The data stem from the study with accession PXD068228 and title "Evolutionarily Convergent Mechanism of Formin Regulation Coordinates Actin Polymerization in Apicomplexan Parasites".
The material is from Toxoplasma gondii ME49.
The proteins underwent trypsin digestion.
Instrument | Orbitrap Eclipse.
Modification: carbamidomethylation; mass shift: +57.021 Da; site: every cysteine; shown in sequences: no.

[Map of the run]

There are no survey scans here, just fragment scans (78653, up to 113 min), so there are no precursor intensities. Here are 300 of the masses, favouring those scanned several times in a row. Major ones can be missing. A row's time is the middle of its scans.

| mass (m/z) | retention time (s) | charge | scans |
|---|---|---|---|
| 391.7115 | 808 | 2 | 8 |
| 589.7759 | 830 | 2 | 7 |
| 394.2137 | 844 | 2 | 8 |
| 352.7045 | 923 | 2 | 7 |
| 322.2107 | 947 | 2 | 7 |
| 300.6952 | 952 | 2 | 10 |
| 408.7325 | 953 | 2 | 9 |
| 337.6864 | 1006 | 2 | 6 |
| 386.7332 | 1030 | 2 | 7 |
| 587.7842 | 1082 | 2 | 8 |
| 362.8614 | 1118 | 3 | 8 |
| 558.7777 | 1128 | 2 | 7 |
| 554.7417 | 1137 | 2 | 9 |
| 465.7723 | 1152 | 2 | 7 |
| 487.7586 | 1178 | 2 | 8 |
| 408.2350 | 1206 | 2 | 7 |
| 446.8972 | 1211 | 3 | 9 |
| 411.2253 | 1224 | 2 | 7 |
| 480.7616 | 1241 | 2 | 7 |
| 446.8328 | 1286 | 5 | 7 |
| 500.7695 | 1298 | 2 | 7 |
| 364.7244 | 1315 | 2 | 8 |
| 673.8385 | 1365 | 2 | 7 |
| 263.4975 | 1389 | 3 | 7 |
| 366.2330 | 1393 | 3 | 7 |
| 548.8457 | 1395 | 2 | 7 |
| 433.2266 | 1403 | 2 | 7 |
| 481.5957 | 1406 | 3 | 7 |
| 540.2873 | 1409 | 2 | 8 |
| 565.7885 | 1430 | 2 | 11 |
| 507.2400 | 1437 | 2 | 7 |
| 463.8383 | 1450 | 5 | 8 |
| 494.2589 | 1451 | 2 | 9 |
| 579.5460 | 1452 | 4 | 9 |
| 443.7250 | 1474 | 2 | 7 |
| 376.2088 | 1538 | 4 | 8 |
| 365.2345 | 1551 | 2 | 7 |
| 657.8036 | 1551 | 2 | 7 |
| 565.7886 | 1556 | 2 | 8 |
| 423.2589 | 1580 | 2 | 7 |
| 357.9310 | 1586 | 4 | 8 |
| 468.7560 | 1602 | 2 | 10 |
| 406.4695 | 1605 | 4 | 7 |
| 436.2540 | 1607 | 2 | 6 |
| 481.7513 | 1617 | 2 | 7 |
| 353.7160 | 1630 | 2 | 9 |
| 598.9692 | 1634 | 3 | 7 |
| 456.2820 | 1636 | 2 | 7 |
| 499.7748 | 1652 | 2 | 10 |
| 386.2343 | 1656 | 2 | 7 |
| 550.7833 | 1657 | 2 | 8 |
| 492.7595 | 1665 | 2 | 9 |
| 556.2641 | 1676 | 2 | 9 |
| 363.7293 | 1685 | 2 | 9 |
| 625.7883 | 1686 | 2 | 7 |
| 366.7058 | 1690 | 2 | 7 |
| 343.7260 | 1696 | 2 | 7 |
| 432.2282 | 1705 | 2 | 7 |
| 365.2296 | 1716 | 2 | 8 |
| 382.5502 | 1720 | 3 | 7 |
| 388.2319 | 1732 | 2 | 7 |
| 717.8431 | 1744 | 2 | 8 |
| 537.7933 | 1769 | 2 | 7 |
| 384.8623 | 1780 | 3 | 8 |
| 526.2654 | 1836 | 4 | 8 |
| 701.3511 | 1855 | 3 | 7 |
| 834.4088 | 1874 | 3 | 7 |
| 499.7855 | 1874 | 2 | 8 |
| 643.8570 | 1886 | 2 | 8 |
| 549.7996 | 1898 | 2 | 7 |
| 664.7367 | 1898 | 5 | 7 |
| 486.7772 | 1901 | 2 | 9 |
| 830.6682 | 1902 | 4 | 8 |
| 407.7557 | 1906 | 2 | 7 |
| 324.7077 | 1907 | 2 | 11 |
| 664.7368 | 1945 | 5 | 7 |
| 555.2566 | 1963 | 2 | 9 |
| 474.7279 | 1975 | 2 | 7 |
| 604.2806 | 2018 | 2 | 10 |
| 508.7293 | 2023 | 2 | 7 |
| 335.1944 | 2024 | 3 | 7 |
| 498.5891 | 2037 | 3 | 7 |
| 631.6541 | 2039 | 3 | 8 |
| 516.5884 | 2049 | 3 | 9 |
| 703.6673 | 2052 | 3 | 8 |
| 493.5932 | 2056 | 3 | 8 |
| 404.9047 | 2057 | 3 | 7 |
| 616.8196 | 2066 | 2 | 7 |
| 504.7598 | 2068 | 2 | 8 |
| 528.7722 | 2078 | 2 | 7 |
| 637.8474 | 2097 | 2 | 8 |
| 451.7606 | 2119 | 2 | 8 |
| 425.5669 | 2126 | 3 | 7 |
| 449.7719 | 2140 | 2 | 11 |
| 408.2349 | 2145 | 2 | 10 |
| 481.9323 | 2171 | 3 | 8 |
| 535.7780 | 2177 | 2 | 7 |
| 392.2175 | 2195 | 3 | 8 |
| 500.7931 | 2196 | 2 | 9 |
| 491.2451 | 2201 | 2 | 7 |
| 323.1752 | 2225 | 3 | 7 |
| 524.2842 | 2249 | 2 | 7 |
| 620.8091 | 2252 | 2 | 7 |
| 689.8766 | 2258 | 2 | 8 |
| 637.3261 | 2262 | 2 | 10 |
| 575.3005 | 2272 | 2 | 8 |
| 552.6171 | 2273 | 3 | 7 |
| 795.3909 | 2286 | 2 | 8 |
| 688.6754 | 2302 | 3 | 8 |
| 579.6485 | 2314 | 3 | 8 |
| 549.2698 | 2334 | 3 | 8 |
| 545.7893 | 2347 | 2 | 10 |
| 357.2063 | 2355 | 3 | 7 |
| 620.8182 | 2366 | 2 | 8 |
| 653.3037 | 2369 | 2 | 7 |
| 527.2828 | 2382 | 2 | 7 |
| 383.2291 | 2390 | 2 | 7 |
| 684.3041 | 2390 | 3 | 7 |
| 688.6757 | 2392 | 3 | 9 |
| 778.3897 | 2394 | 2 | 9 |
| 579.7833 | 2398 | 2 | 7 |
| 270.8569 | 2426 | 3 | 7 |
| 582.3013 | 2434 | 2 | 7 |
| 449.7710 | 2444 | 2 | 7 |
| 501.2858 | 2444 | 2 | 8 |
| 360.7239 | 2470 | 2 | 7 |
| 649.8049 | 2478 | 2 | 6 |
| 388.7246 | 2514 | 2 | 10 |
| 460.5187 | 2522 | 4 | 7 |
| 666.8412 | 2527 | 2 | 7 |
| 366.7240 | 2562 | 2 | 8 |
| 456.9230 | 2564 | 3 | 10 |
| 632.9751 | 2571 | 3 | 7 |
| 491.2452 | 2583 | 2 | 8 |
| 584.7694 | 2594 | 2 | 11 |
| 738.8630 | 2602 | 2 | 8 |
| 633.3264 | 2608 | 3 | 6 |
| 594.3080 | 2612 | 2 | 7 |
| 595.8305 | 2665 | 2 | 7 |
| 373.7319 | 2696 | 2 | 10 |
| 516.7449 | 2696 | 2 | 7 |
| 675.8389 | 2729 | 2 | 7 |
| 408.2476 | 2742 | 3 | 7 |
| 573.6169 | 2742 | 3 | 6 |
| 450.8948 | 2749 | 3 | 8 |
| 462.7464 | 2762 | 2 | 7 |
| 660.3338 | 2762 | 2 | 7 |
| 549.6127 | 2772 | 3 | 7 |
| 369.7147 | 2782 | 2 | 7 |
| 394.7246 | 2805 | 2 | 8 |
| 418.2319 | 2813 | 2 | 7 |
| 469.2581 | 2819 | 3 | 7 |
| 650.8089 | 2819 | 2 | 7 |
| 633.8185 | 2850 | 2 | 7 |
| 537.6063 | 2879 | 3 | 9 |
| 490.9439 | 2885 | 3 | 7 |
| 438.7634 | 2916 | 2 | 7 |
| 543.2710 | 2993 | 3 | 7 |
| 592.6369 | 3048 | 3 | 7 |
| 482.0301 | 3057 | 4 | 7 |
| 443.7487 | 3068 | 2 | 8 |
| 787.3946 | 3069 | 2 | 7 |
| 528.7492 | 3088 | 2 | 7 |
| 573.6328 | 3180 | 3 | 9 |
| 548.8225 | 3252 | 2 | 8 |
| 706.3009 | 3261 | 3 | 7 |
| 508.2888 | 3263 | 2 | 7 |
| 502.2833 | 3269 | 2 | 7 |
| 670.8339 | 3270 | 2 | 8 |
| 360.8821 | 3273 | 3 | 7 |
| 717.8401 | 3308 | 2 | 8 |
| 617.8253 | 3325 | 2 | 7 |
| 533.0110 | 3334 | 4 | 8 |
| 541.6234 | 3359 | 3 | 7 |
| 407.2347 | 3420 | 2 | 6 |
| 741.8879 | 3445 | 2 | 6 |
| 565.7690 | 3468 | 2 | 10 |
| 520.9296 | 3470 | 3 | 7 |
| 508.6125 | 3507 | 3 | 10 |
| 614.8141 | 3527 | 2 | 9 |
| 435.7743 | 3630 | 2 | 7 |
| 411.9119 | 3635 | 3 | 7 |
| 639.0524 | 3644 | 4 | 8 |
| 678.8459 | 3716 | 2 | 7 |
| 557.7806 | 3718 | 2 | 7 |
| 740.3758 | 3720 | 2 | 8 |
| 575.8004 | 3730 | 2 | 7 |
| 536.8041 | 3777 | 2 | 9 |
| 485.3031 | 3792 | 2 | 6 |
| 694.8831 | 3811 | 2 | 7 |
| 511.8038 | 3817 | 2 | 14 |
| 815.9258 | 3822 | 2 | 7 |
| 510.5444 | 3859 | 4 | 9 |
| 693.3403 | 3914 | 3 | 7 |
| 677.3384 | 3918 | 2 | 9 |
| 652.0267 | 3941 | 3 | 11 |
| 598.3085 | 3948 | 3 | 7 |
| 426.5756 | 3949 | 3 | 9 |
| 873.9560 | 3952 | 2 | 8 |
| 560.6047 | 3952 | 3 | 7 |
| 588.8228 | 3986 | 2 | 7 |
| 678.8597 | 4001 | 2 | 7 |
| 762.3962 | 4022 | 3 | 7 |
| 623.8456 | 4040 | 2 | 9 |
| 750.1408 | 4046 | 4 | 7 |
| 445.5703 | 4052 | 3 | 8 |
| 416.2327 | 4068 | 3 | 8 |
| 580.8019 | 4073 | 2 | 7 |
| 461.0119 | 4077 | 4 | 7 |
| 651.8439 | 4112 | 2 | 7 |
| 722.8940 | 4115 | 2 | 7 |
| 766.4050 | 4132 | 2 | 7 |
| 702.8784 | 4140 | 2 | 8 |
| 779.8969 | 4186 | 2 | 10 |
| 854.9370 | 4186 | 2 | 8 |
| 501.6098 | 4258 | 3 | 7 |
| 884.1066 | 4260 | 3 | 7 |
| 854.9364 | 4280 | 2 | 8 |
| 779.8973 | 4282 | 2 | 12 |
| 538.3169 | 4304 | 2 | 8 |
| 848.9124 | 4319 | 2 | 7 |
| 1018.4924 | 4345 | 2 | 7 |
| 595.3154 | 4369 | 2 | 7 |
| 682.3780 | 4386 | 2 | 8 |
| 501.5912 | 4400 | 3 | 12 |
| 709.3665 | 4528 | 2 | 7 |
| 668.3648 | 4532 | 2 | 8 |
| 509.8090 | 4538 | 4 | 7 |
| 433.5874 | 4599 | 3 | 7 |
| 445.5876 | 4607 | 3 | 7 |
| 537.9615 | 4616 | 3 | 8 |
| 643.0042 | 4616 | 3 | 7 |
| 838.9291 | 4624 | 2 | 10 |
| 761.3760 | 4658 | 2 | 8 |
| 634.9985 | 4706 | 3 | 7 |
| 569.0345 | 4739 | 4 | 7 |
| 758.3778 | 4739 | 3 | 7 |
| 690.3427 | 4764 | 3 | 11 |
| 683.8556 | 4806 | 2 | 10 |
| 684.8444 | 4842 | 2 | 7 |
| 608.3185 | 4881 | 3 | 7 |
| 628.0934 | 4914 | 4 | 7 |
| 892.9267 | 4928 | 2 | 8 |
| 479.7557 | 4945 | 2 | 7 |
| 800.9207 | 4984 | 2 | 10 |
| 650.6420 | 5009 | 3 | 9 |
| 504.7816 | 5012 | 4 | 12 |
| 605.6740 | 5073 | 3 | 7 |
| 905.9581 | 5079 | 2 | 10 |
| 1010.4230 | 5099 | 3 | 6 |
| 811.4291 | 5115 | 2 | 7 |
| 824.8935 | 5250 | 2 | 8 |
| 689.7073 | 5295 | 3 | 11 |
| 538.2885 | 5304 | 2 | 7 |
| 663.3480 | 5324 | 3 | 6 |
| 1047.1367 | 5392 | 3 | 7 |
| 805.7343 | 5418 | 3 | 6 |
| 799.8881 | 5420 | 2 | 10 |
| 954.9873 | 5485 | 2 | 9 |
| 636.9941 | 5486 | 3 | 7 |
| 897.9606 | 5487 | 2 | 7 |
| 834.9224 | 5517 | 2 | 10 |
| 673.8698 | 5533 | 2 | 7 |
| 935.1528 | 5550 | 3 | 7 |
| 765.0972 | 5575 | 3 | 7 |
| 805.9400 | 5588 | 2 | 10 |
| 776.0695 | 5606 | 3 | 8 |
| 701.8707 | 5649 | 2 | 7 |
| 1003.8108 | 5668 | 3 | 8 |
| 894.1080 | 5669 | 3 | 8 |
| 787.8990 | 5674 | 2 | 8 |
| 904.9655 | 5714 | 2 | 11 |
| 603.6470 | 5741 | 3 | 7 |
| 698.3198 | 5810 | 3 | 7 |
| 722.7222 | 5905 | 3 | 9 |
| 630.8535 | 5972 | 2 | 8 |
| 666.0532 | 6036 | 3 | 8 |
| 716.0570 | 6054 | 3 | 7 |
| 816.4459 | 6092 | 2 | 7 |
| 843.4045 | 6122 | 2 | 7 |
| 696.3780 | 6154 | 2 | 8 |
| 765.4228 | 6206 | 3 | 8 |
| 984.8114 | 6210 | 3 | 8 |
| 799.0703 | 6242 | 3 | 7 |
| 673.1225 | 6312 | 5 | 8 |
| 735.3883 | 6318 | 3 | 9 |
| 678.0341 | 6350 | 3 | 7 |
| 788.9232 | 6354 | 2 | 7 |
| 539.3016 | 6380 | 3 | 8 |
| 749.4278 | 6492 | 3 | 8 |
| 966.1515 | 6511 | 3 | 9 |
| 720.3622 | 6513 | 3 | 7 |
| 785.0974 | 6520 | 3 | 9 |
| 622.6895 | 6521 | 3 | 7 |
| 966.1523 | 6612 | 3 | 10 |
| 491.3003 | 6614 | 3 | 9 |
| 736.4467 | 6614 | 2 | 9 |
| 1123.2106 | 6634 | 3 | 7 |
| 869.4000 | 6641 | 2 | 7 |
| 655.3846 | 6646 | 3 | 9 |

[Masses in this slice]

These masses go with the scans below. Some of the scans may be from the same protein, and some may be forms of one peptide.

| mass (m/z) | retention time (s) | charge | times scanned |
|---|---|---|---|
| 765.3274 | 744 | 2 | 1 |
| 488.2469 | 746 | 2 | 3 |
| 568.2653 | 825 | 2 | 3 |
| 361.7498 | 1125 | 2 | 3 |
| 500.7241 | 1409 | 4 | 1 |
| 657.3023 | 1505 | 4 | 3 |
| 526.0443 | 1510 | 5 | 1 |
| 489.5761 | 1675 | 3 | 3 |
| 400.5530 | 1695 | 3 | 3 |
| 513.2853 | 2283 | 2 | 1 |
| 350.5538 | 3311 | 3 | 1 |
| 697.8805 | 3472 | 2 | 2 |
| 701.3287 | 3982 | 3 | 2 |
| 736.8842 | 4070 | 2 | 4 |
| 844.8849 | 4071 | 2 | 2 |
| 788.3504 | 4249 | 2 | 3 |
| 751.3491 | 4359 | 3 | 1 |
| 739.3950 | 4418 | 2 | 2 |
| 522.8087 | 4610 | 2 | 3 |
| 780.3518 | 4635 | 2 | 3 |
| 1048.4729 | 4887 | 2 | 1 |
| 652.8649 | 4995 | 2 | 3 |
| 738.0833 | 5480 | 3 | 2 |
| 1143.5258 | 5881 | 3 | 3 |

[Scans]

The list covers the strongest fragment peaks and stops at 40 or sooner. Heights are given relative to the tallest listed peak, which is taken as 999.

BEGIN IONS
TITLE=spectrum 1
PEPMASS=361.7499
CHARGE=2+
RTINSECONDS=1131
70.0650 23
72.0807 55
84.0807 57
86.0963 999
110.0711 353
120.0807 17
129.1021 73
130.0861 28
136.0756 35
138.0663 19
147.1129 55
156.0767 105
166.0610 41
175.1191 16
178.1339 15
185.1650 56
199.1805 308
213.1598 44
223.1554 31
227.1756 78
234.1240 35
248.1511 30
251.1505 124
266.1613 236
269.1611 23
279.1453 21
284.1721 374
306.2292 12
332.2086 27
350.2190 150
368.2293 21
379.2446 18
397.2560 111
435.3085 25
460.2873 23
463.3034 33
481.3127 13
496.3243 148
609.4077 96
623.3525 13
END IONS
Fragment matches: no ion series assigned
Sequence: no peptide assigned

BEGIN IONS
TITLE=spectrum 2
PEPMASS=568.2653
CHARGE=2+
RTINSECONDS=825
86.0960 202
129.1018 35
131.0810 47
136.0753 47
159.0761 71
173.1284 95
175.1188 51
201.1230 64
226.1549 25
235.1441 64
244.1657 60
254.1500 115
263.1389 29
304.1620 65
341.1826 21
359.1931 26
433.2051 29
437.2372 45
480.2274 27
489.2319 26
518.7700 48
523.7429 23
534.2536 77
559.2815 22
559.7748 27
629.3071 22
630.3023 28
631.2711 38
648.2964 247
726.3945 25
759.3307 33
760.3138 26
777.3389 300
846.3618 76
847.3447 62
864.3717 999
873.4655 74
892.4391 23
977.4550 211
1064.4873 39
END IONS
Fragment matches: 864.3717 [y7], 777.3389 [y6], 648.2964 [y5], 977.4550 [y8], 86.0960 [Imm-L/I], 254.1500 [b3-H2O], 173.1284 [internal-SL-CO], 534.2536 [y4], 846.3618 [y7-H2O], 159.0761 [b2], 304.1620 [y2], 201.1230 [internal-SL], 847.3447 [y7-NH3], 244.1657 [a3], 175.1188 [y1], 131.0810 [a2], 1064.4873 [y9], 631.2711 [y5-NH3], 759.3307 [y6-H2O], 433.2051 [y3], 480.2274 [y8-H2O^2+], 760.3138 [y6-NH3], 489.2319 [y8^2+], 359.1931 [b4], 523.7429 [y9-H2O^2+], 341.1826 [b4-H2O]
Sequence: ASLSENTEER (99%)
Source protein: LITAF domain-containing protein (TGME49_246220, S8EV43)

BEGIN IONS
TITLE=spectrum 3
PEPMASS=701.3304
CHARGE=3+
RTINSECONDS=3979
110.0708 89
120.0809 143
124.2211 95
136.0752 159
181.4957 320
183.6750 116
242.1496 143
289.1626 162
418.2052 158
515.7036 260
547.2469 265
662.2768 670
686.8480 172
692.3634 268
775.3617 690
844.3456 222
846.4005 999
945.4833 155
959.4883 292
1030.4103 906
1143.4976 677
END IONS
Fragment matches: 846.4005 [y7], 1030.4103 [b9], 775.3617 [y6], 1143.4976 [b10], 662.2768 [y5], 959.4883 [y8], 547.2469 [y4], 515.7036 [b9^2+], 289.1626 [y2], 418.2052 [y3]
Sequence: ADARQEEDDLLALDEENR (90%)
Source protein: LITAF domain-containing protein (TGME49_246220, S8EV43)

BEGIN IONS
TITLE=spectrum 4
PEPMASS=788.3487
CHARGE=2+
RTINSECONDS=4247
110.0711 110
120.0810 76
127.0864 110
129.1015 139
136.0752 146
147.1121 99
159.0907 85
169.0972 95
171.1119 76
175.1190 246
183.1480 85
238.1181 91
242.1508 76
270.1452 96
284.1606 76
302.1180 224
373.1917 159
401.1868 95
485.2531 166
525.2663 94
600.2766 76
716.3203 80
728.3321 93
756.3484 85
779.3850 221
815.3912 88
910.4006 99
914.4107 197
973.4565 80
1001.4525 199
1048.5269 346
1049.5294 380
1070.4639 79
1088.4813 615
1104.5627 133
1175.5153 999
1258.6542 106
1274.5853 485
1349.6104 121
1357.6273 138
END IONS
Fragment matches: 1175.5153 [y9], 1088.4813 [y8], 1274.5853 [y10], 175.1190 [y1], 302.1180 [b3], 1001.4525 [y7], 914.4107 [y6], 485.2531 [y3], 373.1917 [a4], 136.0752 [Imm-Y], 1357.6273 [y11-CH4SO], 127.0864 [a2], 401.1868 [b4], 728.3321 [y5], 238.1181 [b3-CH4SO], 159.0907 [Imm-W], 756.3484 [precursor-CH4SO^2+], 1070.4639 [y8-H2O], 120.0810 [Imm-F], 600.2766 [y4]
Sequence: GPM[+15.9949]VSSSWQDFYR (99%)
Source protein: LITAF domain-containing protein (TGME49_246220, S8EV43)

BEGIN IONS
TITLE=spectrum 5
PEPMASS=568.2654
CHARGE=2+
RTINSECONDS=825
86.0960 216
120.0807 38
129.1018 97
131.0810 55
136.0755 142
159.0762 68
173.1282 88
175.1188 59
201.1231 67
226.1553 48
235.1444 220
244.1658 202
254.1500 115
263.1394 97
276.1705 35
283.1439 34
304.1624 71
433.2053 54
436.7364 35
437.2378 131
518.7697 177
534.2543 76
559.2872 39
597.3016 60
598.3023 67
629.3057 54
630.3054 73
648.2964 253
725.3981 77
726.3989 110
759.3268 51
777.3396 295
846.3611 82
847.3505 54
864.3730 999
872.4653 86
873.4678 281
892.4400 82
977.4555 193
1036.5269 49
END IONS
Same precursor as scan 2 and at about the same time. Recurring here: that scan's y1, y2, y3, y4, y5, y6, y7 and y8.
Fragment matches: 864.3730 [y7], 777.3396 [y6], 648.2964 [y5], 86.0960 [Imm-L/I], 244.1658 [a3], 977.4555 [y8], 254.1500 [b3-H2O], 173.1282 [internal-SL-CO], 846.3611 [y7-H2O], 534.2543 [y4], 304.1624 [y2], 159.0762 [b2], 201.1231 [internal-SL], 175.1188 [y1], 131.0810 [a2], 433.2053 [y3], 847.3505 [y7-NH3], 759.3268 [y6-H2O]
Sequence: ASLSENTEER (99%)
Source protein: LITAF domain-containing protein (TGME49_246220, S8EV43)

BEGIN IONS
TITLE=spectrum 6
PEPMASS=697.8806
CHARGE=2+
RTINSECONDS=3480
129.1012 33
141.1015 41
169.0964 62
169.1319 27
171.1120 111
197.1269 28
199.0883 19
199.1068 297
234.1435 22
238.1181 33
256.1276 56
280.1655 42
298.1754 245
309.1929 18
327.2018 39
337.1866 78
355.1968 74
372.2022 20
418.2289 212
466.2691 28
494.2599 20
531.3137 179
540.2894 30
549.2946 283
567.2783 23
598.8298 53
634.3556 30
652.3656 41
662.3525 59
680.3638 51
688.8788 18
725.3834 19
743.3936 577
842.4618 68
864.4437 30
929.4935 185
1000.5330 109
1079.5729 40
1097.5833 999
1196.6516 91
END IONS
Fragment matches: 1097.5833 [y11], 743.3936 [y7], 199.1068 [b2], 549.2946 [y11^2+], 298.1754 [b3], 418.2289 [y4], 929.4935 [y9], 531.3137 [y5], 171.1120 [a2], 1000.5330 [y10], 1196.6516 [y12], 355.1968 [internal-VPAS], 842.4618 [y8], 169.0964 [internal-PA], 256.1276 [internal-PAS], 598.8298 [y12^2+], 280.1655 [b3-H2O], 652.3656 [b7], 141.1015 [internal-PA-CO], 1079.5729 [y11-H2O], 238.1181 [internal-PAS-H2O], 129.1012 [y1-H2O], 634.3556 [b7-H2O], 540.2894 [y11-H2O^2+], 864.4437 [b9], 197.1269 [internal-PV], 466.2691 [b5], 169.1319 [internal-PV-CO], 567.2783 [internal-PASVPD], 234.1435 [y2], 372.2022 [y7^2+], 725.3834 [y7-H2O], 688.8788 [precursor-H2O^2+]
Sequence: TPVPASVPDLPSSK (99%)
Source protein: LITAF domain-containing protein (TGME49_246220, S8EV43)

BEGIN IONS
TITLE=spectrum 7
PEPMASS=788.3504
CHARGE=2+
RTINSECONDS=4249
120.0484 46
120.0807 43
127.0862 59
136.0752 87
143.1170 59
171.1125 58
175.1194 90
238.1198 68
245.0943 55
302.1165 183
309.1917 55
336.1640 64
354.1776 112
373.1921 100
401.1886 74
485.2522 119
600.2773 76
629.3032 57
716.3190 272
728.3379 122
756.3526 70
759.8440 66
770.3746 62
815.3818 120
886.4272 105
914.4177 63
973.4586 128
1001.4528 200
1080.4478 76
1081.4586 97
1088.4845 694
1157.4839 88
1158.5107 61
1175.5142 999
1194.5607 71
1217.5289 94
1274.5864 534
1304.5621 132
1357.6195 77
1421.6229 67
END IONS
Same precursor as scan 4 and at about the same time. Recurring here: scan 4's y3, y4, y5, y6, y7, y8, y9 and y10.
Fragment matches: 1175.5142 [y9], 1088.4845 [y8], 1274.5864 [y10], 1001.4528 [y7], 302.1165 [b3], 728.3379 [y5], 485.2522 [y3], 373.1921 [a4], 175.1194 [y1], 136.0752 [Imm-Y], 1357.6195 [y11-CH4SO], 600.2773 [y4], 401.1886 [b4], 756.3526 [precursor-CH4SO^2+], 238.1198 [b3-CH4SO], 1421.6229 [y11], 759.8440 [y12^2+], 914.4177 [y6], 127.0862 [a2], 245.0943 [internal-PM[+15.9949]], 120.0807 [Imm-F]
Sequence: GPM[+15.9949]VSSSWQDFYR (99%)
Source protein: LITAF domain-containing protein (TGME49_246220, S8EV43)

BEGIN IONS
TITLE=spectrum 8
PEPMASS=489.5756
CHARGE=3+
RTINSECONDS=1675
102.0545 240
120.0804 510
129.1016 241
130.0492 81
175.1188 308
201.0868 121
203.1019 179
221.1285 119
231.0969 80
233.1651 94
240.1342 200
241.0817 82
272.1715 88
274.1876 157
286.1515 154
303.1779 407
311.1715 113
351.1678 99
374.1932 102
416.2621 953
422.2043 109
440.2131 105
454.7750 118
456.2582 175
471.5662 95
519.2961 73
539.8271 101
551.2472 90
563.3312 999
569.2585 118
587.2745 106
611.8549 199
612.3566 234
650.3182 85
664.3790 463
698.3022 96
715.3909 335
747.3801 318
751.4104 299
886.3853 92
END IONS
Fragment matches: 563.3312 [y4], 416.2621 [y3], 120.0804 [Imm-F], 664.3790 [y5], 303.1779 [y2], 175.1188 [y1], 751.4104 [y6], 102.0545 [a1], 240.1342 [b2-H2O], 286.1515 [y2-NH3], 201.0868 [internal-AE], 569.2585 [b5-H2O], 311.1715 [b3-H2O], 440.2131 [b4-H2O], 698.3022 [b6-H2O], 886.3853 [b8-H2O]
Sequence: EKAEEESTFLQR (99%)
Source protein: LITAF domain-containing protein (TGME49_246220, S8EV43)

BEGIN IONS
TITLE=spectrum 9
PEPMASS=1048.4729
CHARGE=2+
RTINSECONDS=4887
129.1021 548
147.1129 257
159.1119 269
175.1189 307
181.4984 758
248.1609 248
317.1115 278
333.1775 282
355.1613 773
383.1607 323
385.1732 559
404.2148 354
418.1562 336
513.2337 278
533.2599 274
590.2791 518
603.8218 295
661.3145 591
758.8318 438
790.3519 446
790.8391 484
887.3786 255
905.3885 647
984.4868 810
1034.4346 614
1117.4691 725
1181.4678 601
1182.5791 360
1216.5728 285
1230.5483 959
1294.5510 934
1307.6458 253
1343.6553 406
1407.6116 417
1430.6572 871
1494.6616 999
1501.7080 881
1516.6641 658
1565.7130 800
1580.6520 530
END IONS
Fragment matches: 1494.6616 [y14], 1230.5483 [y12-CH4SO], 1294.5510 [y12], 1501.7080 [y15-CH4SO], 1565.7130 [y15], 1117.4691 [y11-CH4SO], 905.3885 [y9], 1034.4346 [y10], 1181.4678 [y11], 661.3145 [y7], 129.1021 [y1-H2O], 590.2791 [y6], 790.3519 [y8], 1407.6116 [y13], 404.2148 [y4], 418.1562 [b5], 333.1775 [y3], 317.1115 [b4], 513.2337 [b6-H2O], 533.2599 [y5], 147.1129 [y1], 887.3786 [y9-H2O]
Sequence: GGDSTLASLLM[+15.9949]EDEAGEAGEK (99%)
Source protein: LITAF domain-containing protein (TGME49_246220, S8EV43)

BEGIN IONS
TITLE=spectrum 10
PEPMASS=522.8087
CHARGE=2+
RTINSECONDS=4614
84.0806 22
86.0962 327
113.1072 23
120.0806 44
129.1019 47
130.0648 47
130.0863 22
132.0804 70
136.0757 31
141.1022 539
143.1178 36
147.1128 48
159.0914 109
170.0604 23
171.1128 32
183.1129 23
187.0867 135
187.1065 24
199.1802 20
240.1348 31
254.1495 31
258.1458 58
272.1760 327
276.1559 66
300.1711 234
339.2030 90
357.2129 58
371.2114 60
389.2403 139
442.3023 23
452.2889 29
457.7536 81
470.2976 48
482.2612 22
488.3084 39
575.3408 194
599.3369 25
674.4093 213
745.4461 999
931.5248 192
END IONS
Fragment matches: 745.4461 [y7], 272.1760 [a2], 86.0962 [Imm-L/I], 300.1711 [b2], 674.4093 [y6], 575.3408 [y5], 931.5248 [y8], 389.2403 [y3], 159.0914 [Imm-W], 457.7536 [y8-NH3^2+], 276.1559 [y2], 371.2114 [b3], 357.2129 [internal-AVSV], 258.1458 [y2-H2O], 470.2976 [y4-H2O], 147.1128 [y1], 129.1019 [y1-H2O], 488.3084 [y4], 143.1178 [internal-AV-CO], 171.1128 [internal-AV], 187.1065 [internal-VS], 130.0863 [y1-NH3], 84.0806 [Imm-K-NH3]
Sequence: LWAVSVLEK (99%)
Source protein: LITAF domain-containing protein (TGME49_246220, S8EV43)

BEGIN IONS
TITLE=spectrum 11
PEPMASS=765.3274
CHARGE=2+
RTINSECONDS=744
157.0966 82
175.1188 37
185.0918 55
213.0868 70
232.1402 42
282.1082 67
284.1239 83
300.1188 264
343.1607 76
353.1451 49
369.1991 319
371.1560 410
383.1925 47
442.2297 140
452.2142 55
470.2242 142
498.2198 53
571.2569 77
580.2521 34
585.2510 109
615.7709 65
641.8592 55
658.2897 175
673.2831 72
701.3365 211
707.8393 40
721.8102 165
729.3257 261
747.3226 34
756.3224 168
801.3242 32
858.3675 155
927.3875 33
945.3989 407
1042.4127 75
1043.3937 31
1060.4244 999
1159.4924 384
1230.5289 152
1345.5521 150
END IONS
Fragment matches: 1060.4244 [y10], 371.1560 [b4], 945.3989 [y9], 1159.4924 [y11], 369.1991 [y3], 300.1188 [b3], 729.3257 [y7], 658.2897 [y6], 756.3224 [precursor-H2O^2+], 721.8102 [y14^2+], 858.3675 [y8], 1230.5289 [y12], 1345.5521 [y13], 470.2242 [b5], 442.2297 [a5], 585.2510 [b6], 284.1239 [internal-PDA], 157.0966 [a2], 571.2569 [y5], 343.1607 [a4], 1042.4127 [y10-H2O], 673.2831 [y13^2+], 213.0868 [internal-PD], 282.1082 [b3-H2O], 615.7709 [y12^2+], 452.2142 [b5-H2O], 185.0918 [b2], 498.2198 [internal-PDAVD], 353.1451 [b4-H2O], 383.1925 [internal-PDAV], 232.1402 [y2], 175.1188 [y1], 580.2521 [y11^2+], 927.3875 [y9-H2O], 801.3242 [b8], 1043.3937 [y10-NH3]
Sequence: SPDAVDSEASSDHGR (99%)
Source protein: LITAF domain-containing protein (TGME49_246220, S8EV43)

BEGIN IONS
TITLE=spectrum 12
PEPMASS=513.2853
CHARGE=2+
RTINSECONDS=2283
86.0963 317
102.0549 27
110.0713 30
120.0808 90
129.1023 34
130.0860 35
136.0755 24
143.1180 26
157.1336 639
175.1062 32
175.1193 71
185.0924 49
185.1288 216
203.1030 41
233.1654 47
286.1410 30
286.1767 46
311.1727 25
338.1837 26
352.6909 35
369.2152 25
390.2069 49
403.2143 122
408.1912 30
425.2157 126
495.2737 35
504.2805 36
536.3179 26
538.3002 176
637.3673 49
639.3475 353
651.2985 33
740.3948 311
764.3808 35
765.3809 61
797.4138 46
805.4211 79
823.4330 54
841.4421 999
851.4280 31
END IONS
Fragment matches: 841.4421 [y7], 157.1336 [a2], 639.3475 [y5], 86.0963 [Imm-L/I], 740.3948 [y6], 185.1288 [b2], 538.3002 [y4], 425.2157 [y3], 175.1193 [y1], 823.4330 [y7-H2O], 185.0924 [internal-TT-H2O], 286.1767 [b3], 203.1030 [internal-TT], 504.2805 [precursor-H2O^2+], 175.1062 [internal-TT-CO], 408.1912 [y3-NH3], 338.1837 [y2], 369.2152 [b4-H2O], 311.1727 [y5-H2O^2+], 136.0755 [Imm-Y]
Sequence: AITTTISYR (99%)
Source protein: LITAF domain-containing protein (TGME49_246220, S8EV43)

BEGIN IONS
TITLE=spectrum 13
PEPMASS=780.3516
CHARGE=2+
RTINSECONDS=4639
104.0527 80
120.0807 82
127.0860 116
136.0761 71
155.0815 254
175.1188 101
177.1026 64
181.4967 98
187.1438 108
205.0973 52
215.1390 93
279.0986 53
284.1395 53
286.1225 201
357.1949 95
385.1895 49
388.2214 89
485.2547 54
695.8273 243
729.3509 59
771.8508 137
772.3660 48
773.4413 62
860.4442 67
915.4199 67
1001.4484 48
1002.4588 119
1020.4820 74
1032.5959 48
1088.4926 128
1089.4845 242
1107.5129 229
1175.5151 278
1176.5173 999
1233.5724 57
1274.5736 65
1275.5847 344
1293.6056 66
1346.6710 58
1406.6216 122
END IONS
Against scan 4, this peptide measures about 15.99 Da lighter. The peaks in common include that scan's y1, y3, y7, y8, y9 and y10. Shifted by that mass: scan 4's b3 to 286.1225, b4 to 385.1895.
Fragment matches: 1175.5151 [y9], 155.0815 [b2], 286.1225 [b3], 1088.4926 [y8], 127.0860 [a2], 175.1188 [y1], 357.1949 [a4], 120.0807 [Imm-F], 104.0527 [Imm-M], 136.0761 [Imm-Y], 1274.5736 [y10], 485.2547 [y3], 385.1895 [b4], 1001.4484 [y7]
Sequence: GPMVSSSWQDFYR (99%)
Source protein: LITAF domain-containing protein (TGME49_246220, S8EV43)

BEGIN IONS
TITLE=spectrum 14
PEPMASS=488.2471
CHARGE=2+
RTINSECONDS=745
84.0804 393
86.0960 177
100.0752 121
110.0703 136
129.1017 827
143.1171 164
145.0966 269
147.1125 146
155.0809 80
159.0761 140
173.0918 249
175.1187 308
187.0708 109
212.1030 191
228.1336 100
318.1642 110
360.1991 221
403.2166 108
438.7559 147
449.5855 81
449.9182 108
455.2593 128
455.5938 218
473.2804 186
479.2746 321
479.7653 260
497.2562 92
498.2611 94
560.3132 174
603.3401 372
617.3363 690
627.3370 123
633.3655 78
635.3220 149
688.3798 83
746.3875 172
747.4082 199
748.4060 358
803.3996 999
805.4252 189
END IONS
Fragment matches: 803.3996 [y8], 617.3363 [y6], 175.1187 [y1], 145.0966 [a2], 173.0918 [b2], 360.1991 [y3], 212.1030 [b3-H2O], 473.2804 [y4], 86.0960 [Imm-L/I], 560.3132 [y5], 159.0761 [internal-TG], 187.0708 [internal-GE], 155.0809 [b2-H2O]
Sequence: ATGEGSIANR (99%)
Source protein: LITAF domain-containing protein (TGME49_246220, S8EV43)

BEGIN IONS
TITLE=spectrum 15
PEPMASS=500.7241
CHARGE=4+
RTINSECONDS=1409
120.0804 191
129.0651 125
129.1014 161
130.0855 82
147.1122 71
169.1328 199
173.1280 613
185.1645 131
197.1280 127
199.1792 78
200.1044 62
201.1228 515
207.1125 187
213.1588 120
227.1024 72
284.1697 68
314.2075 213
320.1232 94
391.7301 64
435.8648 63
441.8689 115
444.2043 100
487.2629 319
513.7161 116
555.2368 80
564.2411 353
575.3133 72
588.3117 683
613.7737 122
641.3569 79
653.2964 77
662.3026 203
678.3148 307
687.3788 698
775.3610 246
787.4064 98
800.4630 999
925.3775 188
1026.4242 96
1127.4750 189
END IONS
Fragment matches: 564.2411 [y9^2+], 678.3148 [y5], 662.3026 [y11^2+], 120.0804 [Imm-F], 1127.4750 [y9], 925.3775 [y7], 129.1014 [y1-H2O], 129.0651 [b2], 613.7737 [y10^2+], 513.7161 [y8^2+], 441.8689 [y11^3+], 444.2043 [y3], 1026.4242 [y8], 320.1232 [internal-FGD], 130.0855 [y1-NH3], 555.2368 [y9-H2O^2+], 653.2964 [y11-H2O^2+], 147.1122 [y1], 284.1697 [y2], 200.1044 [b3]
Sequence: GAASFGDAPVTTSCPHCHK (99%)
Source protein: LITAF domain-containing protein (TGME49_246220, S8EV43)

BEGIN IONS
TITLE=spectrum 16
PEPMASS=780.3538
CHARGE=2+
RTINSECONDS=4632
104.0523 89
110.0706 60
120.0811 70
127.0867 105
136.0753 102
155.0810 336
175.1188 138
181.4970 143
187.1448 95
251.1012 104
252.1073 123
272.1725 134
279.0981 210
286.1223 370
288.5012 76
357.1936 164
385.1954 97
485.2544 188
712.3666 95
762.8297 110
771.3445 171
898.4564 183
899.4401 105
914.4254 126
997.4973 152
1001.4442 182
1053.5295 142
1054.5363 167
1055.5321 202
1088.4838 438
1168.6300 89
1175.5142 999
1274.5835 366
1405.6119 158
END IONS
Same precursor as scan 13 and at about the same time. Recurring here: scan 13's b3, b4, y1, y3, y7, y8, y9 and y10.
Fragment matches: 1175.5142 [y9], 1088.4838 [y8], 286.1223 [b3], 1274.5835 [y10], 155.0810 [b2], 485.2544 [y3], 1001.4442 [y7], 771.3445 [precursor-H2O^2+], 357.1936 [a4], 1405.6119 [y11], 175.1188 [y1], 914.4254 [y6], 127.0867 [a2], 136.0753 [Imm-Y], 385.1954 [b4], 104.0523 [Imm-M], 120.0811 [Imm-F]
Sequence: GPMVSSSWQDFYR (99%)
Source protein: LITAF domain-containing protein (TGME49_246220, S8EV43)

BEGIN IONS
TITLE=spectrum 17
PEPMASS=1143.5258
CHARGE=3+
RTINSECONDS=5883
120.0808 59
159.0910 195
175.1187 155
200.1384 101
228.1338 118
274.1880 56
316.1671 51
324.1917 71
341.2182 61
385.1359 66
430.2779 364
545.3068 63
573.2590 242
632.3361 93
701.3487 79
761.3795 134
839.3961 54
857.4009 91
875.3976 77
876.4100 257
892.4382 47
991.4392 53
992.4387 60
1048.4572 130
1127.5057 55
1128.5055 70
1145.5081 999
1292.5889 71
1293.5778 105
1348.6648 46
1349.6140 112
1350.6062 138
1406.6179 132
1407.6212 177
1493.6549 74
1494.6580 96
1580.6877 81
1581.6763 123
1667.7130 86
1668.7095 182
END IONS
Fragment matches: 1145.5081 [y11], 430.2779 [y4], 876.4100 [y8], 573.2590 [y11^2+], 159.0910 [Imm-W], 1407.6212 [y14 iso1], 175.1187 [y1], 1350.6062 [y13 iso1], 761.3795 [y7], 1406.6179 [y14], 1048.4572 [y10], 228.1338 [b2], 1349.6140 [y13], 200.1384 [a2], 1494.6580 [y15 iso1], 632.3361 [y6], 857.4009 [b9-H2O], 1667.7130 [y17], 1580.6877 [y16], 701.3487 [b7], 1493.6549 [y15], 1292.5889 [y12], 324.1917 [b3-NH3], 1128.5055 [y11-H2O iso1], 385.1359 [internal-PGDD], 545.3068 [y5], 341.2182 [b3], 992.4387 [y9 iso1], 120.0808 [Imm-F], 274.1880 [y2], 1127.5057 [y11-H2O], 991.4392 [y9], 316.1671 [internal-PFA]
Sequence: QVIASDSSSPFASAGGLWSSSGGFPGDDESDGVVR (99%)
Source protein: LITAF domain-containing protein (TGME49_246220, S8EV43)

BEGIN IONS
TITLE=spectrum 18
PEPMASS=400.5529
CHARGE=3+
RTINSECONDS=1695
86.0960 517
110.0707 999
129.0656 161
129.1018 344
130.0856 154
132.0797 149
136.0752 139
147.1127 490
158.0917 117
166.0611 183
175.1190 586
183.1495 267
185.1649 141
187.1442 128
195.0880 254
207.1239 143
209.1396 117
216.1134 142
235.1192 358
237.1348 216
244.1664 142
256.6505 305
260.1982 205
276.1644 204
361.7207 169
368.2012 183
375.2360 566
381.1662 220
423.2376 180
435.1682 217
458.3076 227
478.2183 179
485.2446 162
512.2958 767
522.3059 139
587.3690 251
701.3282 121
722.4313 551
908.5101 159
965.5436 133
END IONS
Fragment matches: 110.0707 [Imm-H], 512.2958 [y4], 175.1190 [y1], 375.2360 [y3], 722.4313 [y6], 86.0960 [Imm-L/I], 235.1192 [b2], 256.6505 [y4^2+], 195.0880 [internal-HG], 381.1662 [internal-HGW], 237.1348 [internal-HV], 276.1644 [y2], 368.2012 [y9^3+], 478.2183 [b4], 361.7207 [y6^2+], 908.5101 [y7], 207.1239 [a2], 965.5436 [y8], 158.0917 [y1-NH3], 209.1396 [internal-HV-CO]
Sequence: PHGWPIHVTR (99%)
Source protein: LITAF domain-containing protein (TGME49_246220, S8EV43)

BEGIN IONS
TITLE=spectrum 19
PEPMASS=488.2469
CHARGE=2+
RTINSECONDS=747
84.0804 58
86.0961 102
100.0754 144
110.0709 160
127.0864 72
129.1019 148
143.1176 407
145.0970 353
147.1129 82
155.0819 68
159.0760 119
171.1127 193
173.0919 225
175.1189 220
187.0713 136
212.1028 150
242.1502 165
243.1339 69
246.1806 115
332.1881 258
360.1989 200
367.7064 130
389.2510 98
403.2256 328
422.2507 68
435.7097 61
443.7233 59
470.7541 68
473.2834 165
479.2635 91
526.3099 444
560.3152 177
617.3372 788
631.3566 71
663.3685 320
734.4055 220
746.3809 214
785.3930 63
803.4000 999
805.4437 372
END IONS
The same precursor as scan 14 and at about the same time. Shared peaks include that scan's b2, y1, y3, y4, y5, y6 and y8.
Fragment matches: 803.4000 [y8], 617.3372 [y6], 145.0970 [a2], 173.0919 [b2], 175.1189 [y1], 746.3809 [y7], 360.1989 [y3], 560.3152 [y5], 473.2834 [y4], 212.1028 [b3-H2O], 187.0713 [internal-GE], 159.0760 [internal-TG], 86.0961 [Imm-L/I], 155.0819 [b2-H2O], 785.3930 [y8-H2O], 443.7233 [y9-H2O^2+]
Sequence: ATGEGSIANR (99%)
Source protein: LITAF domain-containing protein (TGME49_246220, S8EV43)

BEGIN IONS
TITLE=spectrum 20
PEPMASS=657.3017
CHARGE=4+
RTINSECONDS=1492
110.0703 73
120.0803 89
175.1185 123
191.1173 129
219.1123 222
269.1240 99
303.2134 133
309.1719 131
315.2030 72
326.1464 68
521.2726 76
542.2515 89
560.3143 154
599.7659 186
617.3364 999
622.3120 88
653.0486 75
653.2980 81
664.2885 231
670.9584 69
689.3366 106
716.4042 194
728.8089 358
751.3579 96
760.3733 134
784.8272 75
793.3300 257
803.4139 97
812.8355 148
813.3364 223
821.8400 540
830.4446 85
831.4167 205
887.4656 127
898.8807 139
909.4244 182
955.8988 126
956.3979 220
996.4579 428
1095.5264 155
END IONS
Fragment matches: 617.3364 [y6], 821.8400 [b16^2+], 728.8089 [b14^2+], 793.3300 [b15^2+], 664.2885 [b13^2+], 813.3364 [b16-H2O^2+ iso1], 219.1123 [internal-AF], 956.3979 [b19^2+ iso1], 831.4167 [b9], 716.4042 [y7], 599.7659 [b12^2+], 560.3143 [y5], 812.8355 [b16-H2O^2+], 898.8807 [b18^2+], 760.3733 [b8], 303.2134 [y2], 309.1719 [y6^2+], 191.1173 [internal-AF-CO], 887.4656 [y9], 955.8988 [b19^2+], 175.1185 [y1], 689.3366 [b7], 269.1240 [internal-PGN], 803.4139 [a9], 120.0803 [Imm-F], 542.2515 [b11^2+], 830.4446 [y8], 653.2980 [precursor-NH3^4+ iso1], 521.2726 [y11^2+], 653.0486 [precursor-NH3^4+], 110.0703 [Imm-H], 326.1464 [b3-NH3]
Sequence: RGEGAFAAAHDDEEEGPGNVGGAEKR (99%)
Source protein: LITAF domain-containing protein (TGME49_246220, S8EV43)

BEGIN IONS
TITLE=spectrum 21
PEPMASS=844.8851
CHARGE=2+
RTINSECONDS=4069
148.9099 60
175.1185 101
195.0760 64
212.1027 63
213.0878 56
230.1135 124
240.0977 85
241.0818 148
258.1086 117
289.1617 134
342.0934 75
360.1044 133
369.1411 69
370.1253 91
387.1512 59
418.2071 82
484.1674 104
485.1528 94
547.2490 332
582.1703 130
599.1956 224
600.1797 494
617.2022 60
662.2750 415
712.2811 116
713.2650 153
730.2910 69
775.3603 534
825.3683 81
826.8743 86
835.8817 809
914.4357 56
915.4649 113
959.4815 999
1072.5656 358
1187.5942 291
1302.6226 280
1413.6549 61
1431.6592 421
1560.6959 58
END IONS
Compared with scan 3, the neutral mass is about 413.21 Da lighter. Shared peaks include that scan's y2, y3, y4, y5, y6 and y8. Shifted by that mass: scan 3's b9 to 617.2022 (b5 here), b10 to 730.2910 (b6 here).
Fragment matches: 959.4815 [y8], 835.8817 [precursor-H2O^2+], 775.3603 [y6], 600.1797 [b5-NH3], 1431.6592 [y12], 662.2750 [y5], 1072.5656 [y9], 547.2490 [y4], 1187.5942 [y10], 1302.6226 [y11], 599.1956 [b5-H2O], 713.2650 [b6-NH3], 241.0818 [b2-NH3], 289.1617 [y2], 360.1044 [internal-EDD], 230.1135 [a2], 258.1086 [b2], 712.2811 [b6-H2O], 484.1674 [b4-H2O], 175.1185 [y1], 485.1528 [b4-NH3], 370.1253 [b3-NH3], 240.0977 [b2-H2O], 418.2071 [y3], 825.3683 [b7-H2O], 342.0934 [internal-EDD-H2O], 369.1411 [b3-H2O], 730.2910 [b6], 1413.6549 [y12-H2O], 617.2022 [b5], 387.1512 [b3], 1560.6959 [y13]
Sequence: QEEDDLLALDEENR (99%)
Source protein: LITAF domain-containing protein (TGME49_246220, S8EV43)

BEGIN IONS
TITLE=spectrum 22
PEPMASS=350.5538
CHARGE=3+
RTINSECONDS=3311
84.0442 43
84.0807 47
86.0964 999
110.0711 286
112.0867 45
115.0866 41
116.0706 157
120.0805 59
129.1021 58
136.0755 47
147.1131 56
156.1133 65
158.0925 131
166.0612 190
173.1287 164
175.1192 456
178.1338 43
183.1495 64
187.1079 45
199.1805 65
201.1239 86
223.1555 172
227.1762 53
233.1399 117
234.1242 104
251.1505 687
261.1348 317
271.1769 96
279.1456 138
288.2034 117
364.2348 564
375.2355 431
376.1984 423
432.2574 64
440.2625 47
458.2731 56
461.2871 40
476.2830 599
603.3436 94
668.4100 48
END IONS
Fragment matches: 86.0964 [Imm-L/I], 251.1505 [b2], 476.2830 [y4], 364.2348 [b3], 175.1192 [y1], 375.2355 [y3], 110.0711 [Imm-H], 223.1555 [a2], 173.1287 [internal-SL-CO], 158.0925 [y1-NH3], 233.1399 [b2-H2O], 288.2034 [y2], 271.1769 [y2-NH3], 201.1239 [internal-SL], 458.2731 [y4-H2O], 668.4100 [y6-H2O], 112.0867 [Imm-R-NH3], 461.2871 [b4]
Sequence: IHIPITSLR (99%)
Source protein: LITAF domain-containing protein (TGME49_246220, S8EV43)

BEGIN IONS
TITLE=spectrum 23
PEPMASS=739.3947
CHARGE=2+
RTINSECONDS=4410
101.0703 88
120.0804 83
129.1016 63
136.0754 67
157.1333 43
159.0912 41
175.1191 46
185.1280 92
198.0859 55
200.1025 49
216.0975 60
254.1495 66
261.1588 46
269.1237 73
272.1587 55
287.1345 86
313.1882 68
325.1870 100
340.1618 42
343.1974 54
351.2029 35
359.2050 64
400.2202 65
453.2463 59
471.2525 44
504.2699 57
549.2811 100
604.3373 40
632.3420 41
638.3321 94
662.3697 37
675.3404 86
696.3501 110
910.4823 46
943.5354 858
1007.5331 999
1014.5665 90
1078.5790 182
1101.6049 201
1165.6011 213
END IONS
Fragment matches: 1007.5331 [y9], 943.5354 [y9-CH4SO], 1165.6011 [y11], 1101.6049 [y11-CH4SO], 1078.5790 [y10], 696.3501 [y6], 549.2811 [y5], 638.3321 [y12-H2O^2+], 185.1280 [b2], 1014.5665 [y10-CH4SO], 101.0703 [Imm-Q], 287.1345 [internal-AQS], 120.0804 [Imm-F], 269.1237 [internal-AQS-H2O], 313.1882 [b3], 400.2202 [b4], 216.0975 [internal-QS], 453.2463 [b5-H2O], 504.2699 [y9^2+], 198.0859 [internal-QS-H2O], 200.1025 [internal-AQ], 261.1588 [internal-LF], 175.1191 [y1], 910.4823 [y8], 471.2525 [b5], 157.1333 [a2]
Sequence: LAQSAPTLFGLM[+15.9949]GR (99%)
Source protein: LITAF domain-containing protein (TGME49_246220, S8EV43)

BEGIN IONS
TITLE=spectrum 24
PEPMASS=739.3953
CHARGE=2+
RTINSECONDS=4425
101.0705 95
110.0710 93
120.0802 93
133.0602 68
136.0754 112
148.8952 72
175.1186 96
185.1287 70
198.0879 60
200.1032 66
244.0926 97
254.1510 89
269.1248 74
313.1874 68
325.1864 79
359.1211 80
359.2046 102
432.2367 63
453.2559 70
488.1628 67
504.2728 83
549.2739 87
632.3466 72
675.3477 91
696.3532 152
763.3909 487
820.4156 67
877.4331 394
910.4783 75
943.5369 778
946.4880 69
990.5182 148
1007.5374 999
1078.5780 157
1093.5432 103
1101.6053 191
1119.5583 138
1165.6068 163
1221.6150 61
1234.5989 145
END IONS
The same precursor as scan 23 and at about the same time. Recurring here: scan 23's y1, y5, y6, y8, y9, y9^2+, y10 and y11.
Fragment matches: 1007.5374 [y9], 943.5369 [y9-CH4SO], 1101.6053 [y11-CH4SO], 1165.6068 [y11], 1078.5780 [y10], 696.3532 [y6], 990.5182 [y9-NH3], 175.1186 [y1], 101.0705 [Imm-Q], 120.0802 [Imm-F], 549.2739 [y5], 504.2728 [y9^2+], 910.4783 [y8], 185.1287 [b2], 313.1874 [b3]
Sequence: LAQSAPTLFGLM[+15.9949]GR (99%)
Source protein: LITAF domain-containing protein (TGME49_246220, S8EV43)

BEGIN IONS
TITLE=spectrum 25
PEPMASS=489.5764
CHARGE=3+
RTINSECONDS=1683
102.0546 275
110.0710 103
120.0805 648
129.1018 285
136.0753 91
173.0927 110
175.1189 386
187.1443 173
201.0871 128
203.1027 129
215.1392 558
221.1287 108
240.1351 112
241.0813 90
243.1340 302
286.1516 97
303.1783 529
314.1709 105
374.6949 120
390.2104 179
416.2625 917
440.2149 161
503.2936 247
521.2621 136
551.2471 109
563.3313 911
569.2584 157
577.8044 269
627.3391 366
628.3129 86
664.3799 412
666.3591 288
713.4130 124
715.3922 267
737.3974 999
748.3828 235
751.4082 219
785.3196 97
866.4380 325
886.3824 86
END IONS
The same precursor as scan 8 and at about the same time. Recurring here: that scan's y1, y2, y3, y4, y5 and y6.
Fragment matches: 416.2625 [y3], 563.3313 [y4], 120.0805 [Imm-F], 303.1783 [y2], 664.3799 [y5], 175.1189 [y1], 102.0546 [a1], 751.4082 [y6], 440.2149 [b4-H2O], 569.2584 [b5-H2O], 201.0871 [internal-AE], 240.1351 [b2-H2O], 173.0927 [internal-AE-CO], 286.1516 [y2-NH3], 886.3824 [b8-H2O]
Sequence: EKAEEESTFLQR (99%)
Source protein: LITAF domain-containing protein (TGME49_246220, S8EV43)
Likely co-fragmented peptide: LEAYISQR [z=2] - 243.1340 [b2], 314.1709 [b3], 390.2104 [y3], 503.2936 [y4], 666.3591 [y5], 737.3974 [y6], 866.4380 [y7]

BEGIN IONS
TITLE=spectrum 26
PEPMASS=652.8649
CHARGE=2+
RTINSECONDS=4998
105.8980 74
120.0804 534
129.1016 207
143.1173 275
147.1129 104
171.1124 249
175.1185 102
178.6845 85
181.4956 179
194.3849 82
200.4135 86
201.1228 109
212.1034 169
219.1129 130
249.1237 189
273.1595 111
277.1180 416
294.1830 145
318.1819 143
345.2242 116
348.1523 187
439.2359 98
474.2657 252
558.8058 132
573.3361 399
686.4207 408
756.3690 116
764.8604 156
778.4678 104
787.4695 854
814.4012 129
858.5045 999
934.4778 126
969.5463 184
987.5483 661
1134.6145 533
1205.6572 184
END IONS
Fragment matches: 858.5045 [y8], 787.4695 [y7], 987.5483 [y9], 120.0804 [Imm-F], 1134.6145 [y10], 277.1180 [internal-FE], 686.4207 [y6], 573.3361 [y5], 143.1173 [a2], 474.2657 [y4], 171.1124 [b2], 249.1237 [internal-FE-CO], 1205.6572 [y11], 969.5463 [y9-H2O], 318.1819 [b3], 558.8058 [y10-H2O^2+], 219.1129 [internal-AF], 345.2242 [y3], 175.1185 [y1]
Sequence: VAFEATLVELGR (99%)
Source protein: LITAF domain-containing protein (TGME49_246220, S8EV43)

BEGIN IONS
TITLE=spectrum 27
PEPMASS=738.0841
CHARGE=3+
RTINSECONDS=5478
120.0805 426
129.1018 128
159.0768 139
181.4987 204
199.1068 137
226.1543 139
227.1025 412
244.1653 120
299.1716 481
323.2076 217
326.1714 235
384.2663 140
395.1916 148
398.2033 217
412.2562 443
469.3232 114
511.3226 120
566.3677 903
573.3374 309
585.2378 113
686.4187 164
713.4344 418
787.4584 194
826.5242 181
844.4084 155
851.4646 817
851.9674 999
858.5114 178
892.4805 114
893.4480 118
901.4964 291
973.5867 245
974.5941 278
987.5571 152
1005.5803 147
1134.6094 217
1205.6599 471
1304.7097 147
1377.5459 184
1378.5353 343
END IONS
Compared with scan 26, the neutral mass is about 907.52 Da heavier. Recurring here: that scan's y5, y6, y7, y8, y9, y10 and y11.
Fragment matches: 851.9674 [y16^2+ iso1], 851.4646 [y16^2+], 299.1716 [b3], 1205.6599 [y11], 412.2562 [b4], 120.0805 [Imm-F], 573.3374 [y5], 1134.6094 [y10], 398.2033 [internal-PGDK], 787.4584 [y7], 858.5114 [y8], 686.4187 [y6], 987.5571 [y9], 1304.7097 [y12], 511.3226 [b5], 892.4805 [y17-NH3^2+]
Sequence: VAQLVPGDKVAFEATLVELGR (99%)
Source protein: LITAF domain-containing protein (TGME49_246220, S8EV43)

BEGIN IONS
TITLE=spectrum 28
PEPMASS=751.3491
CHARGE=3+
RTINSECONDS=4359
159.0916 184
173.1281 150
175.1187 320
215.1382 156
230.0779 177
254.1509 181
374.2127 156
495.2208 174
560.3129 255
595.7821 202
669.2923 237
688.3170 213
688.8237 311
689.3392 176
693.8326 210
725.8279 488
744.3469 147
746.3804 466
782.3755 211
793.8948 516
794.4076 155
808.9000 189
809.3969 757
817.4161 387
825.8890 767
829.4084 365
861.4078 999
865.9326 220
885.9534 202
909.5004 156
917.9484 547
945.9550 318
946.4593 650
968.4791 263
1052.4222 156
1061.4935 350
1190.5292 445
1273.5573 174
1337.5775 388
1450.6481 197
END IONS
Compared with scan 9, this peptide measures about 156.09 Da heavier. Moved by the same mass: scan 9's y4 to 560.3129 (y5 here), y6 to 746.3804 (y7 here), y7 to 817.4161 (y8 here), y8 to 946.4593 (y9 here), y9 to 1061.4935 (y10 here).
Fragment matches: 861.4078 [y16^2+], 825.8890 [y15^2+], 946.4593 [y9], 917.9484 [y17^2+], 725.8279 [y13^2+], 746.3804 [y7], 1190.5292 [y11], 1337.5775 [y12], 817.4161 [y8], 829.4084 [y16-CH4SO^2+], 1061.4935 [y10], 175.1187 [y1], 968.4791 [y18^2+], 560.3129 [y5], 669.2923 [y12^2+], 782.3755 [y14^2+], 693.8326 [y13-CH4SO^2+], 885.9534 [y17-CH4SO^2+], 1450.6481 [y13], 230.0779 [b3], 215.1382 [internal-TL], 374.2127 [internal-LLM[+15.9949]]
Sequence: GGDSTLASLLM[+15.9949]EDEAGEAGEKR (99%)
Source protein: LITAF domain-containing protein (TGME49_246220, S8EV43)

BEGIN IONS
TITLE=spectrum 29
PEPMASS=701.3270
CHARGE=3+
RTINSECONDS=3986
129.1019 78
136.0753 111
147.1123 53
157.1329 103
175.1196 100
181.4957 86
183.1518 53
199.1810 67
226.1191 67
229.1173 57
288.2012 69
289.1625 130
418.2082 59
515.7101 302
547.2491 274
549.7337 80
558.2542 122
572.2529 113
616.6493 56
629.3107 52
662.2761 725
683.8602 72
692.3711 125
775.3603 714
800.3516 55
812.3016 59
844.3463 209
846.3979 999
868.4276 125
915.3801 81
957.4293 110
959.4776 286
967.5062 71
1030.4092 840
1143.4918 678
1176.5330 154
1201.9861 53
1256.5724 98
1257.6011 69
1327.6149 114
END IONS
The same precursor as scan 3 and at about the same time. Shared peaks include scan 3's b10, y2, y3, y4, y5, y6, y7 and y8.
Fragment matches: 846.3979 [y7], 1030.4092 [b9], 662.2761 [y5], 775.3603 [y6], 1143.4918 [b10], 515.7101 [b9^2+], 959.4776 [y8], 547.2491 [y4], 289.1625 [y2], 1327.6149 [b12], 572.2529 [b10^2+], 175.1196 [y1], 1256.5724 [b11], 915.3801 [b8], 418.2082 [y3], 229.1173 [internal-DL], 800.3516 [b7]
Sequence: ADARQEEDDLLALDEENR (99%)
Source protein: LITAF domain-containing protein (TGME49_246220, S8EV43)

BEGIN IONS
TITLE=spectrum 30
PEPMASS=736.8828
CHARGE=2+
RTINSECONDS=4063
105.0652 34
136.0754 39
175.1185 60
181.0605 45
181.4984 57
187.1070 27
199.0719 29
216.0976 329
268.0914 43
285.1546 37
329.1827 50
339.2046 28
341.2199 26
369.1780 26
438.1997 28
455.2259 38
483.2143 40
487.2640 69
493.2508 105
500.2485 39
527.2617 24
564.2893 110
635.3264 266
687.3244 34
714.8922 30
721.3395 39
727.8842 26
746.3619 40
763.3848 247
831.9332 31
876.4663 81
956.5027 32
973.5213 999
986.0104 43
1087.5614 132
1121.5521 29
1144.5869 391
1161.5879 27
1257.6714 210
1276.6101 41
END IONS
Fragment matches: 973.5213 [y9], 1144.5869 [y11], 216.0976 [b2], 635.3264 [y6], 763.3848 [y7], 1257.6714 [y12], 1087.5614 [y10], 564.2893 [y5], 493.2508 [y4], 876.4663 [y8], 487.2640 [y9^2+], 175.1185 [y1], 329.1827 [b3], 746.3619 [y7-NH3], 500.2485 [b5], 285.1546 [internal-LGN], 956.5027 [y9-NH3], 199.0719 [b2-NH3], 339.2046 [internal-PLQ], 369.1780 [b4-NH3], 727.8842 [precursor-H2O^2+]
Sequence: SQLGNPLQAAGNFR (99%)
Source protein: LITAF domain-containing protein (TGME49_246220, S8EV43)

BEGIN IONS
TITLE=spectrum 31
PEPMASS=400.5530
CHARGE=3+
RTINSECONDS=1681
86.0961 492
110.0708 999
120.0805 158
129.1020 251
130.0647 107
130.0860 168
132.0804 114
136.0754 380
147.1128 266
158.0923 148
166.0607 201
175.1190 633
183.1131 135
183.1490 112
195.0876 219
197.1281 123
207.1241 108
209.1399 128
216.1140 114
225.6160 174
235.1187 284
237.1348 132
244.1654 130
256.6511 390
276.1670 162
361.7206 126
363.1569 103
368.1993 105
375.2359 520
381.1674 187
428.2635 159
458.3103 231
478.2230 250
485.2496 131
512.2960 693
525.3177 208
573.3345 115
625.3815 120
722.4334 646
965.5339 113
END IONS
Same precursor as scan 18 and at about the same time. The peaks in common include scan 18's y1, y2, y3, y4, y4^2+, y6, y6^2+ and y8.
Fragment matches: 110.0708 [Imm-H], 512.2960 [y4], 722.4334 [y6], 175.1190 [y1], 375.2359 [y3], 86.0961 [Imm-L/I], 256.6511 [y4^2+], 235.1187 [b2], 478.2230 [b4], 195.0876 [internal-HG], 381.1674 [internal-HGW], 276.1670 [y2], 158.0923 [y1-NH3], 237.1348 [internal-HV], 209.1399 [internal-HV-CO], 361.7206 [y6^2+], 625.3815 [y5], 965.5339 [y8], 207.1241 [a2]
Sequence: PHGWPIHVTR (99%)
Source protein: LITAF domain-containing protein (TGME49_246220, S8EV43)

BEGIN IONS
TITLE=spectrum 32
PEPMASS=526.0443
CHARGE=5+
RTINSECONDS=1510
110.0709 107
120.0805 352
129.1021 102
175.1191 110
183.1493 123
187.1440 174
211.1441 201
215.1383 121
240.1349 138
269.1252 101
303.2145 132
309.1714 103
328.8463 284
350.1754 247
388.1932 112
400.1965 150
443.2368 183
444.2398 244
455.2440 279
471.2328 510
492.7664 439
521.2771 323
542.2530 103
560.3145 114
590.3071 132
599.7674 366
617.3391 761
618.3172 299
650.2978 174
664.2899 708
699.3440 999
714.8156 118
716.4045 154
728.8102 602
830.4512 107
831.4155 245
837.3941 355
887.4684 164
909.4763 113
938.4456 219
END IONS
Same neutral mass as scan 20, at another charge and at about the same time. Shared peaks include scan 20's y2, y5, y6, y6^2+, y7, y8, y9 and y11^2+.
Fragment matches: 617.3391 [y6], 664.2899 [b13^2+], 728.8102 [b14^2+], 471.2328 [b5], 492.7664 [y10^2+], 599.7674 [b12^2+], 120.0805 [Imm-F], 521.2771 [y11^2+], 328.8463 [y10^3+], 831.4155 [b9], 444.2398 [y9^2+], 443.2368 [a5], 887.4684 [y9], 716.4045 [y7], 400.1965 [b4], 303.2145 [y2], 560.3145 [y5], 175.1191 [y1], 110.0709 [Imm-H], 830.4512 [y8], 542.2530 [b11^2+], 309.1714 [y6^2+], 269.1252 [internal-PGN]
Sequence: RGEGAFAAAHDDEEEGPGNVGGAEKR (99%)
Source protein: LITAF domain-containing protein (TGME49_246220, S8EV43)

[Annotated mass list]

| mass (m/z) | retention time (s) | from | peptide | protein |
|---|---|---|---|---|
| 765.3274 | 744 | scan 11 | SPDAVDSEASSDHGR | LITAF domain-containing protein (S8EV43) |
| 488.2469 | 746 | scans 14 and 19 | ATGEGSIANR | LITAF domain-containing protein (S8EV43) |
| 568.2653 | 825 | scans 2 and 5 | ASLSENTEER | LITAF domain-containing protein (S8EV43) |
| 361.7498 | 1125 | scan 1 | not assigned | - |
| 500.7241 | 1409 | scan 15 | GAASFGDAPVTTSCPHCHK | LITAF domain-containing protein (S8EV43) |
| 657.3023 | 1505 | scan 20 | RGEGAFAAAHDDEEEGPGNVGGAEKR | LITAF domain-containing protein (S8EV43) |
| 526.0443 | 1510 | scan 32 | RGEGAFAAAHDDEEEGPGNVGGAEKR | LITAF domain-containing protein (S8EV43) |
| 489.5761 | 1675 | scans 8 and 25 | EKAEEESTFLQR | LITAF domain-containing protein (S8EV43) |
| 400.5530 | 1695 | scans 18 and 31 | PHGWPIHVTR | LITAF domain-containing protein (S8EV43) |
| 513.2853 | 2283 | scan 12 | AITTTISYR | LITAF domain-containing protein (S8EV43) |
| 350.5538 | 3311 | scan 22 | IHIPITSLR | LITAF domain-containing protein (S8EV43) |
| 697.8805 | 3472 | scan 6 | TPVPASVPDLPSSK | LITAF domain-containing protein (S8EV43) |
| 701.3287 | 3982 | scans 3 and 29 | ADARQEEDDLLALDEENR | LITAF domain-containing protein (S8EV43) |
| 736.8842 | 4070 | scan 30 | SQLGNPLQAAGNFR | LITAF domain-containing protein (S8EV43) |
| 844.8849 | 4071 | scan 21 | QEEDDLLALDEENR | LITAF domain-containing protein (S8EV43) |
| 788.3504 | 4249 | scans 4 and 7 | GPM[+15.9949]VSSSWQDFYR | LITAF domain-containing protein (S8EV43) |
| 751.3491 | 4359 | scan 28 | GGDSTLASLLM[+15.9949]EDEAGEAGEKR | LITAF domain-containing protein (S8EV43) |
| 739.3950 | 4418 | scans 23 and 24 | LAQSAPTLFGLM[+15.9949]GR | LITAF domain-containing protein (S8EV43) |
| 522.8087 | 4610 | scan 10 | LWAVSVLEK | LITAF domain-containing protein (S8EV43) |
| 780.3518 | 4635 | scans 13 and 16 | GPMVSSSWQDFYR | LITAF domain-containing protein (S8EV43) |
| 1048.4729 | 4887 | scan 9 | GGDSTLASLLM[+15.9949]EDEAGEAGEK | LITAF domain-containing protein (S8EV43) |
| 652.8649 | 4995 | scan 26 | VAFEATLVELGR | LITAF domain-containing protein (S8EV43) |
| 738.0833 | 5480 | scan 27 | VAQLVPGDKVAFEATLVELGR | LITAF domain-containing protein (S8EV43) |
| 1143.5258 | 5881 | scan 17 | QVIASDSSSPFASAGGLWSSSGGFPGDDESDGVVR | LITAF domain-containing protein (S8EV43) |

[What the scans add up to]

- Scans 2, 3, 4, 5, 6, 7, 8, 9, 10, 11, 12, 13, 14, 15, 16, 17, 18, 19, 20, 21, 22, 23, 24, 25, 26, 27, 28, 29, 30, 31 and 32: 21 peptides of LITAF domain-containing protein (TGME49_246220, S8EV43). These scans cover residues 2-25, 33-60, 111-119, 170-182, 188-201, 257-278, 280-297, 318-338, 347-355, 365-376, 408-442, 448-457, 467-481, 485-508 and 541-566 of its 812 residues.